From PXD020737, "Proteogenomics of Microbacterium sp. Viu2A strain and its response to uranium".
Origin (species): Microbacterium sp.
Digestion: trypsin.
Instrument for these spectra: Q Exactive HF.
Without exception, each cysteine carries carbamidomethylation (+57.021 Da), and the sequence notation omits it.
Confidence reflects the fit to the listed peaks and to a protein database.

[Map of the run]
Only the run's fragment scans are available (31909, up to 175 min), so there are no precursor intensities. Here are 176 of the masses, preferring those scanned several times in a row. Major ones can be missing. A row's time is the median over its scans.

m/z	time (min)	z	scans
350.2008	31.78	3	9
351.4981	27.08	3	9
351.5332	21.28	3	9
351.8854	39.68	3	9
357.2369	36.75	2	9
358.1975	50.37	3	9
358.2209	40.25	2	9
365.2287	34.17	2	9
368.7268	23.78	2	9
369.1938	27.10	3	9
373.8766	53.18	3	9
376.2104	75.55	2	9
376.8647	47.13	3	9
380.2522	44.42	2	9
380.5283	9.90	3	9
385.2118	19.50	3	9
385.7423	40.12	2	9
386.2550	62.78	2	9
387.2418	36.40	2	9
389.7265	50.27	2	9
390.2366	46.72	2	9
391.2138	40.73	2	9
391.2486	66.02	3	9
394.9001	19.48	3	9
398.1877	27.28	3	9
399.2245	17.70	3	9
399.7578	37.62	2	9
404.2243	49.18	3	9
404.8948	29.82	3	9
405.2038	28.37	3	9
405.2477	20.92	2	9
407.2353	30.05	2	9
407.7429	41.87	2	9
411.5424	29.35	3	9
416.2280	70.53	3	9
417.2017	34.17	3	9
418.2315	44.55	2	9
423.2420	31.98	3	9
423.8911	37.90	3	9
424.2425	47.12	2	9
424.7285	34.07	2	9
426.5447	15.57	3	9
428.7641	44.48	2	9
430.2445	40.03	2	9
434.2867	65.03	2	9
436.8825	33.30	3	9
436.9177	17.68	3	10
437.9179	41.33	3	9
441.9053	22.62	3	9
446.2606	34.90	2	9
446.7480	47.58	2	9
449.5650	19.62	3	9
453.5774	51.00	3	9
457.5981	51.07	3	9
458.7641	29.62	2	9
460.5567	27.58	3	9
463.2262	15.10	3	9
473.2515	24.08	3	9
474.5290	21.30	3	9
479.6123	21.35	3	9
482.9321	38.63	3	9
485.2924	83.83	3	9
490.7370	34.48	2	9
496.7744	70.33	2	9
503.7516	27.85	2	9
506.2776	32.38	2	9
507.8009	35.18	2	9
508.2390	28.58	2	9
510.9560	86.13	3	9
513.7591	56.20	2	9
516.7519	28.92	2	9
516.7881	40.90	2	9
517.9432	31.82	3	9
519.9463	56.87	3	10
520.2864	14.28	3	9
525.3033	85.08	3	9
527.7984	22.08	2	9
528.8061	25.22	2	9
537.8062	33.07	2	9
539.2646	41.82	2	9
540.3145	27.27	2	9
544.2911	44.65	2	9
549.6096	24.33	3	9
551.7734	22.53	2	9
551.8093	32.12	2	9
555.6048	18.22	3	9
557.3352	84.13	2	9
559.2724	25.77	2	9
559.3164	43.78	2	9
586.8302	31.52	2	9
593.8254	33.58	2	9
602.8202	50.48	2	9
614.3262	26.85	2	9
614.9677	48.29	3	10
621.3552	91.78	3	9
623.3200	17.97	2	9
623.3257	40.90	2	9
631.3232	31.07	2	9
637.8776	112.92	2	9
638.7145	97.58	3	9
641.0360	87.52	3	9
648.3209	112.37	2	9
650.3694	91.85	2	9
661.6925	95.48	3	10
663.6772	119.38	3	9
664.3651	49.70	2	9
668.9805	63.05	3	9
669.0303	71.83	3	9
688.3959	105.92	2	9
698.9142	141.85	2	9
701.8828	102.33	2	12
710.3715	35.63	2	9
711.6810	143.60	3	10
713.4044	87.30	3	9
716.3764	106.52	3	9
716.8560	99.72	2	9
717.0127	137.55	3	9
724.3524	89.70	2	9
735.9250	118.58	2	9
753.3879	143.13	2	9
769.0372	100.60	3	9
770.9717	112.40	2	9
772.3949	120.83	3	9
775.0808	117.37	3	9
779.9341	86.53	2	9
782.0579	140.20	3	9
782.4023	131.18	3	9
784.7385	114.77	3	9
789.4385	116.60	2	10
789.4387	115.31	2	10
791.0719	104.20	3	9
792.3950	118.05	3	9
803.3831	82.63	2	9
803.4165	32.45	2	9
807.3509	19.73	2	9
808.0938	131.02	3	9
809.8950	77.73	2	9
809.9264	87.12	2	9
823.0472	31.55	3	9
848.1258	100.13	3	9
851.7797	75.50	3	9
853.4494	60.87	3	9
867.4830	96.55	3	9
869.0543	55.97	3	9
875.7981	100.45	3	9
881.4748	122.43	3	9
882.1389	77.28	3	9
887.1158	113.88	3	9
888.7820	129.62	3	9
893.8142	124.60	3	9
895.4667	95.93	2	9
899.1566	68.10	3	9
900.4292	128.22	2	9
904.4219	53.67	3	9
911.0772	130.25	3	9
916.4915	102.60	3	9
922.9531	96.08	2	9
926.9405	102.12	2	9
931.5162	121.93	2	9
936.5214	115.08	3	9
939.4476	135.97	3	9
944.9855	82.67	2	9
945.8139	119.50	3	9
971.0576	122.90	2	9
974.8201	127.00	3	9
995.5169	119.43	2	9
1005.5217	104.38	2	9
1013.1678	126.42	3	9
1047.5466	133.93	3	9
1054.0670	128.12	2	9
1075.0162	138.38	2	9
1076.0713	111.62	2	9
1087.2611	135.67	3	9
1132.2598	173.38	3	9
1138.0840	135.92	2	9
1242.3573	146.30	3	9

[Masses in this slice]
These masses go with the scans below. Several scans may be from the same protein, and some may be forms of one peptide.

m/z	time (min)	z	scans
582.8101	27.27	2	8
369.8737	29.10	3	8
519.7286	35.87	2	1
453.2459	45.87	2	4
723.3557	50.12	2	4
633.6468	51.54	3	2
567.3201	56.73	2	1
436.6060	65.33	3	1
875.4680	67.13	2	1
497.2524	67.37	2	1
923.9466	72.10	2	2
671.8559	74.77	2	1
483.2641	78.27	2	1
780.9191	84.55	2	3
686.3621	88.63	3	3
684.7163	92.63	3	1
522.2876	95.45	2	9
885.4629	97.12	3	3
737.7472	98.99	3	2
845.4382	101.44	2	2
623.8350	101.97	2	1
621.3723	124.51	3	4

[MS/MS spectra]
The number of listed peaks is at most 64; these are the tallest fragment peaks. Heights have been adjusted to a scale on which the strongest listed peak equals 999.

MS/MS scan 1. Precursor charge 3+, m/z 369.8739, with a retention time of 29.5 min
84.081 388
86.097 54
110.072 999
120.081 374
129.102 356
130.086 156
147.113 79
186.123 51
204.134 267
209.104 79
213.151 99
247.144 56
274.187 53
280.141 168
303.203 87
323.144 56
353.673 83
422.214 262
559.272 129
Call: HANVHFVVGK, high
Protein: 50S ribosomal protein L1 (rplA, A0ACD4B4H9, Microbacterium maritypicum)
Matched peaks: 84.081 Imm-K-NH3; 110.072 Imm-H; 120.081 Imm-F; 129.102 y1-H2O; 130.086 y1-NH3; 147.113 y1; 186.123 y2-H2O; 204.134 y2; 209.104 b2; 247.144 internal FV; 280.141 b5^2+; 303.203 y3; 323.144 b3; 353.673 b6^2+; 422.214 b4; 559.272 b5

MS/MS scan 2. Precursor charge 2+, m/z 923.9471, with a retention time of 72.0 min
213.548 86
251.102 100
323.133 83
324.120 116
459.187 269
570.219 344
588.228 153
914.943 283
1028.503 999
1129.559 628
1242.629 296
Call: QPDYTITPEEAAEQVR, low
Protein: Histidinol-phosphate transaminase (NMQ05_06555, A0ACD4B9I5, Microbacterium maritypicum), if the peptide is right
Matched peaks: 323.133 b3-H2O; 324.120 b3-NH3; 588.228 b5-NH3; 914.943 precursor-H2O^2+; 1028.503 y9; 1129.559 y10; 1242.629 y11

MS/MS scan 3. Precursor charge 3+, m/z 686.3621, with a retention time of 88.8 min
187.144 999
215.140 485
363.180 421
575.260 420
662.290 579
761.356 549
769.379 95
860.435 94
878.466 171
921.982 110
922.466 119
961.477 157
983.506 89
Call: TLSPADREILTVVSPDMGR, high
Protein: Ribose-phosphate diphosphokinase (NMQ05_06000, A0ACD4B9B2, Microbacterium maritypicum)
Matched peaks: 187.144 a2; 215.140 b2; 363.180 y3; 575.260 y5; 662.290 y6; 761.356 y7; 860.435 y8; 878.466 y16^2+; 921.982 y17^2+; 961.477 y9; 983.506 b9

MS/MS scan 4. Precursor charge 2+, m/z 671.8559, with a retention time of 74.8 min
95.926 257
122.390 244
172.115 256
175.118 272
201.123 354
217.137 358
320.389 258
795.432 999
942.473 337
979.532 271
Call: LSVTM(ox)GSYSLLR, fairly high
Protein: Alanine dehydrogenase (ald, A0AAJ5V9D9, Microbacterium maritypicum)
Matched peaks: 175.118 y1; 201.123 b2; 795.432 y7; 942.473 y8

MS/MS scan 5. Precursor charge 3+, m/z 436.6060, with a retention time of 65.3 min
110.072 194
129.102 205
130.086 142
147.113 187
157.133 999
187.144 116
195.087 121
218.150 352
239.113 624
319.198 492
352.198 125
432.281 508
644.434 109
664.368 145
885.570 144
Call: ALTHLQLVITAK, high
Protein: ATP-dependent DNA ligase (NMQ05_15125, A0ACD4B400, Microbacterium maritypicum)
Matched peaks: 110.072 Imm-H; 129.102 y1-H2O; 130.086 y1-NH3; 147.113 y1; 157.133 a2; 218.150 y2; 239.113 internal TH; 319.198 y3; 352.198 internal LTH; 432.281 y4; 644.434 y6; 885.570 y8

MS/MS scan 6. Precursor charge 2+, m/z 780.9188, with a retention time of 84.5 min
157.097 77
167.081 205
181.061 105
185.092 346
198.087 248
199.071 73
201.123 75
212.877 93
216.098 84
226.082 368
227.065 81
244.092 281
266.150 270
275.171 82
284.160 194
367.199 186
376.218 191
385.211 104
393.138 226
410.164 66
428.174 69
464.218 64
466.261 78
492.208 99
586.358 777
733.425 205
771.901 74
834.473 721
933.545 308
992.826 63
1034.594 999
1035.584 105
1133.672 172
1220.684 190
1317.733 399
Call: QDPSVTVTFPLTGAK, high
Protein: Isoleucine--tRNA ligase (ileS, A0ACD4BAE7, Microbacterium maritypicum)
Matched peaks: 157.097 internal PS-CO; 167.081 internal PS-H2O; 185.092 internal PS; 201.123 y2-NH3; 216.098 a2; 226.082 b2-H2O; 227.065 b2-NH3; 244.092 b2; 266.150 internal PSV-H2O; 275.171 y3; 284.160 internal PSV; 376.218 y4; 385.211 internal PSVT; 410.164 b4-H2O; 428.174 b4; 586.358 y6; 733.425 y7; 771.901 precursor-H2O^2+; 834.473 y8; 933.545 y9; 1034.594 y10; 1133.672 y11; 1220.684 y12; 1317.733 y13

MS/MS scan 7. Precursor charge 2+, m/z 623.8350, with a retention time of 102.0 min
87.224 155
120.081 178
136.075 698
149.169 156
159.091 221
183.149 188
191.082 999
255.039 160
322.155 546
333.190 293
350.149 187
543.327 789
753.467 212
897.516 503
Call: YWGSPIPIWK, fairly high
Protein: Isoleucine--tRNA ligase (ileS, A0ACD4BAE7, Microbacterium maritypicum)
Matched peaks: 136.075 Imm-Y; 159.091 Imm-W; 322.155 a2; 333.190 y2; 350.149 b2; 543.327 y4; 753.467 y6; 897.516 y8

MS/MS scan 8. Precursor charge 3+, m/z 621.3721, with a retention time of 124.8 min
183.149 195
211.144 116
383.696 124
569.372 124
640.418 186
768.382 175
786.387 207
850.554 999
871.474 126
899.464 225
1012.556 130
Call: RWDNLTILPIAPLLAR, fairly high
Protein: Ribose-phosphate diphosphokinase (NMQ05_06000, A0ACD4B9B2, Microbacterium maritypicum)
Matched peaks: 183.149 internal LP-CO; 211.144 internal LP; 569.372 y5; 640.418 y6; 768.382 b6-H2O; 786.387 b6; 850.554 y8; 871.474 a7; 899.464 b7; 1012.556 b8

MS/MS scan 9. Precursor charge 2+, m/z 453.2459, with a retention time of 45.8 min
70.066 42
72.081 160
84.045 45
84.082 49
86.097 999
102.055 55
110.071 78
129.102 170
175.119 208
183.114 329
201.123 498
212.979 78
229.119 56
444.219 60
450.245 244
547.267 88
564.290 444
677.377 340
Call: EVINFQR, high
Protein: Magnesium and cobalt transport protein CorA (NMQ05_00795, A0ACD4B5Y4, Microbacterium maritypicum)
Matched peaks: 72.081 Imm-V; 84.045 Imm-E-H2O; 86.097 Imm-L/I; 102.055 a1; 175.119 y1; 201.123 a2; 229.119 b2; 450.245 y3; 547.267 y4-NH3; 564.290 y4; 677.377 y5

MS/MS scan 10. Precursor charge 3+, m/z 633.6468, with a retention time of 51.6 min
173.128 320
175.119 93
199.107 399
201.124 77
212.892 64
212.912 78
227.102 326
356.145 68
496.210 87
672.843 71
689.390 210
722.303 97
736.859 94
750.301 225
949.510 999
Call: LSPEEAEGHPYSNVITR, fairly high
Protein: Serine/threonine protein phosphatase (MLI01_13900, A0A4Y4B3U9, Microbacterium maritypicum)
Matched peaks: 173.128 a2; 175.119 y1; 199.107 internal PE-CO; 201.124 b2; 227.102 internal PE; 356.145 internal PEE; 689.390 y6; 736.859 y13^2+; 949.510 y8

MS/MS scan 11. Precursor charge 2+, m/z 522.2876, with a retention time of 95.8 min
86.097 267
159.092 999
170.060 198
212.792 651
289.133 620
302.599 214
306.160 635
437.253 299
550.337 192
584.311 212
Call: LHVSLAM(ox)TR, fairly high
Protein: a variant or close relative of DNA 3'-5' helicase (PWF71_04700, A0AAJ5VD16, Microbacterium maritypicum)
Matched peaks: 86.097 Imm-L/I; 437.253 b4; 550.337 b5

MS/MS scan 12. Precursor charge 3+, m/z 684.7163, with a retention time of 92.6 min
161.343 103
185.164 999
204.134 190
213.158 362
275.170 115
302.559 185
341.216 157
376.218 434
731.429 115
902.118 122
Call: LVQITTDHSVVQELITAGK, fairly high
Protein: Serine/threonine protein phosphatase (MLI01_13900, A0A4Y4B3U9, Microbacterium maritypicum)
Matched peaks: 185.164 a2; 204.134 y2; 213.158 b2; 275.170 y3; 341.216 b3; 376.218 y4; 731.429 y7

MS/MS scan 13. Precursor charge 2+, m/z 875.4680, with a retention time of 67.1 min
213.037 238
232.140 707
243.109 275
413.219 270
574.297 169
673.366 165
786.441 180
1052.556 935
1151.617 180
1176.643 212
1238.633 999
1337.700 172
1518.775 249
Call: VANQVSVHEIVGAVDGR, high
Protein: Ribose-phosphate diphosphokinase (NMQ05_06000, A0ACD4B9B2, Microbacterium maritypicum)
Matched peaks: 232.140 y2; 243.109 internal NQ; 413.219 b4; 574.297 y6; 673.366 y7; 786.441 y8; 1052.556 y10; 1151.617 y11; 1176.643 b11; 1238.633 y12; 1337.700 y13; 1518.775 b15

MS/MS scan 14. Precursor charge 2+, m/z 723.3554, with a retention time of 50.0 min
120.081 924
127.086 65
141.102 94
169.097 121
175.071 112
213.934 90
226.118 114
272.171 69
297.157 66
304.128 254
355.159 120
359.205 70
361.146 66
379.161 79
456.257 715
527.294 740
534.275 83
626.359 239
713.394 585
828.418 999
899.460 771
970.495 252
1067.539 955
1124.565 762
Call: SSFGPAADSVAPSPR, high
Protein: Isoleucine--tRNA ligase (ileS, A0ACD4BAE7, Microbacterium maritypicum)
Matched peaks: 120.081 Imm-F; 141.102 internal PA-CO; 169.097 internal PA; 175.071 b2; 226.118 internal GPA; 272.171 y2; 297.157 internal GPAA; 304.128 b3-H2O; 355.159 internal PAAD; 359.205 y3; 361.146 b4-H2O; 379.161 b4; 456.257 y4; 527.294 y5; 534.275 y11^2+; 626.359 y6; 713.394 y7; 828.418 y8; 899.460 y9; 970.495 y10; 1067.539 y11; 1124.565 y12

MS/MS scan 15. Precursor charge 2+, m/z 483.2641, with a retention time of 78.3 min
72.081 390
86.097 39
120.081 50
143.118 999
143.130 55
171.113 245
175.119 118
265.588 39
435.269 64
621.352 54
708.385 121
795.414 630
Call: AVSSWFIR, high
Protein: Isoleucine--tRNA ligase (ileS, A0ACD4BAE7, Microbacterium maritypicum)
Matched peaks: 72.081 Imm-V; 86.097 Imm-L/I; 120.081 Imm-F; 143.118 a2; 171.113 b2; 175.119 y1; 435.269 y3; 621.352 y4; 708.385 y5; 795.414 y6

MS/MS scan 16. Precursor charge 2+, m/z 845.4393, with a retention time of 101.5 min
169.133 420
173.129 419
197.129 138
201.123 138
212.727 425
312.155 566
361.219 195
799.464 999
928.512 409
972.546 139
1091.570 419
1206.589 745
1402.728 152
Call: SLSPVDYEPILDSVR, high
Protein: 2-oxoisovalerate dehydrogenase subunit beta (F6W70_00385, A0A4Y4B4M5, Microbacterium maritypicum)
Matched peaks: 169.133 internal PV-CO; 173.129 a2; 197.129 internal PV; 201.123 b2; 312.155 internal PVD; 361.219 y3; 799.464 y7; 928.512 y8; 1091.570 y9; 1206.589 y10; 1402.728 y12

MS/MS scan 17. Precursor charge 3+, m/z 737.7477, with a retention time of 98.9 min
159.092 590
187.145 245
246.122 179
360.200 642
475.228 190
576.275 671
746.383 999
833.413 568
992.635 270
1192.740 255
Call: ITVAQRPLLLSWSGITDQGR, fairly high
Protein: Serine/threonine protein phosphatase (MLI01_13900, A0A4Y4B3U9, Microbacterium maritypicum)
Matched peaks: 159.092 Imm-W; 187.145 a2; 360.200 y3; 475.228 y4; 576.275 y5; 746.383 y7; 833.413 y8; 992.635 b9; 1192.740 b11

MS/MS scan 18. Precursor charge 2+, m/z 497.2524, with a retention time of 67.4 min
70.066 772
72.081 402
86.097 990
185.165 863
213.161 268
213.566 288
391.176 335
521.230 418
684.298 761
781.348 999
Call: VLPYCWR, high
Protein: Isoleucine--tRNA ligase (ileS, A0ACD4BAE7, Microbacterium maritypicum)
Matched peaks: 70.066 Imm-P; 72.081 Imm-V; 86.097 Imm-L/I; 185.165 a2; 213.161 b2; 391.176 y5^2+; 521.230 y3; 684.298 y4; 781.348 y5

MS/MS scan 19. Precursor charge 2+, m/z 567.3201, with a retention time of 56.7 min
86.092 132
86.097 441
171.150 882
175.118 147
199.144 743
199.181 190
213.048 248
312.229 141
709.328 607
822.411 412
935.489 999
Call: VVLLEQNYR, high
Protein: DNA 3'-5' helicase (PWF71_04700, A0AAJ5VD16, Microbacterium maritypicum)
Matched peaks: 86.097 Imm-L/I; 171.150 a2; 175.118 y1; 199.144 b2; 312.229 b3; 709.328 y5; 822.411 y6; 935.489 y7

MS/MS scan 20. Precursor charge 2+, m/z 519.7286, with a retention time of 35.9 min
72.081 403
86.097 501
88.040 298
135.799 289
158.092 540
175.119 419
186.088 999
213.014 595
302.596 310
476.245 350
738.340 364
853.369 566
Call: NADFDVSDR, high
Protein: Isoleucine--tRNA ligase (ileS, A0ACD4BAE7, Microbacterium maritypicum)
Matched peaks: 72.081 Imm-V; 88.040 Imm-D; 158.092 a2; 175.119 y1; 186.088 b2; 476.245 y4; 738.340 y6; 853.369 y7

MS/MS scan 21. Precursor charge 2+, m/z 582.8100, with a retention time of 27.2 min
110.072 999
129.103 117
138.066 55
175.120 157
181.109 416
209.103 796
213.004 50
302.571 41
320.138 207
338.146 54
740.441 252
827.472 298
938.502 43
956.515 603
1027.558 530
Call: HAESPNLAAVR, high
Protein: Magnesium and cobalt transport protein CorA (NMQ05_00795, A0ACD4B5Y4, Microbacterium maritypicum)
Matched peaks: 110.072 Imm-H; 175.120 y1; 181.109 a2; 209.103 b2; 320.138 b3-H2O; 338.146 b3; 740.441 y7; 827.472 y8; 938.502 y9-H2O; 956.515 y9; 1027.558 y10

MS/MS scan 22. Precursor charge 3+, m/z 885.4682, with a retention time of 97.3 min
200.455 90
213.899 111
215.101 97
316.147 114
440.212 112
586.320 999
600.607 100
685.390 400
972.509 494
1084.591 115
Call: VTDIKDDLLANNQQITWVPENVK at M+1, very low; VTDIKDDLLANNEQITWVPENVK, very low
Different peptides fit this precursor.
Protein: a variant or close relative of Isoleucine--tRNA ligase (ileS, A0ACD4BAE7, Microbacterium maritypicum), if the peptide is right
Matched peaks (best match): 316.147 b3; 440.212 internal VPEN; 586.320 y5; 685.390 y6; 972.509 y8; 1084.591 b10

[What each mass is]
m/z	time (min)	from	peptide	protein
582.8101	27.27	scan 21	HAESPNLAAVR	Magnesium and cobalt transport protein CorA (A0ACD4B5Y4)
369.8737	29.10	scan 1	HANVHFVVGK	rplA
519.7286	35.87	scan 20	NADFDVSDR	ileS
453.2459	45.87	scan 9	EVINFQR	Magnesium and cobalt transport protein CorA (A0ACD4B5Y4)
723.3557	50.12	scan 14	SSFGPAADSVAPSPR	ileS
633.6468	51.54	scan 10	LSPEEAEGHPYSNVITR	Serine/threonine protein phosphatase (A0A4Y4B3U9)
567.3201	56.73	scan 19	VVLLEQNYR	DNA 3'-5' helicase (A0AAJ5VD16)
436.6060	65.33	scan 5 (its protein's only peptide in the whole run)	ALTHLQLVITAK	ATP-dependent DNA ligase (A0ACD4B400) (rests on one peptide)
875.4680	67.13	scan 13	VANQVSVHEIVGAVDGR	Ribose-phosphate diphosphokinase (A0ACD4B9B2)
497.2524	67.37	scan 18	VLPYCWR	ileS
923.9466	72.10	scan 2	QPDYTITPEEAAEQVR (uncertain)	Histidinol-phosphate transaminase (A0ACD4B9I5), if the peptide is right
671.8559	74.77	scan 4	LSVTM(ox)GSYSLLR	ald
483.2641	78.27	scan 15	AVSSWFIR	ileS
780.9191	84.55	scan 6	QDPSVTVTFPLTGAK	ileS
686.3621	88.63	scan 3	TLSPADREILTVVSPDMGR	Ribose-phosphate diphosphokinase (A0ACD4B9B2)
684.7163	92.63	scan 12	LVQITTDHSVVQELITAGK	Serine/threonine protein phosphatase (A0A4Y4B3U9)
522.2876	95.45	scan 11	LHVSLAM(ox)TR	a variant or close relative of DNA 3'-5' helicase (A0AAJ5VD16)
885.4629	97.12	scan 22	VTDIKDDLLANNQQITWVPENVK at M+1 (only a guess)	a variant or close relative of ileS, if the peptide is right
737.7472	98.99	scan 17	ITVAQRPLLLSWSGITDQGR	Serine/threonine protein phosphatase (A0A4Y4B3U9)
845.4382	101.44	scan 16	SLSPVDYEPILDSVR	2-oxoisovalerate dehydrogenase subunit beta (A0A4Y4B4M5)
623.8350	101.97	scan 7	YWGSPIPIWK	ileS
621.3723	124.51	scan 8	RWDNLTILPIAPLLAR	Ribose-phosphate diphosphokinase (A0ACD4B9B2)

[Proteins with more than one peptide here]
- Scans 3, 8 and 13: 3 peptides of Ribose-phosphate diphosphokinase (NMQ05_06000, A0ACD4B9B2, Microbacterium maritypicum). These scans cover residues 182-200, 226-242 and 310-325 of its 344 residues.
- Scans 6, 7, 14, 15, 18 and 20: 6 peptides of Isoleucine--tRNA ligase (ileS, A0ACD4BAE7, Microbacterium maritypicum). These scans cover residues 6-20, 188-194, 215-229, 455-462, 506-515 and 1034-1042 of its 1129 residues. Scan 22 may belong here too.
- Scans 9 and 21: 2 peptides of Magnesium and cobalt transport protein CorA (NMQ05_00795, A0ACD4B5Y4, Microbacterium maritypicum). These scans cover residues 115-125 and 192-198 of its 334 residues.
- Scans 10, 12 and 17: 3 peptides of Serine/threonine protein phosphatase (MLI01_13900, A0A4Y4B3U9, Microbacterium maritypicum). These scans cover residues 26-45 and 156-191 of its 282 residues.
- Scans 11 and 19: 2 peptides of DNA 3'-5' helicase (PWF71_04700, A0AAJ5VD16, Microbacterium maritypicum) or of its close relatives.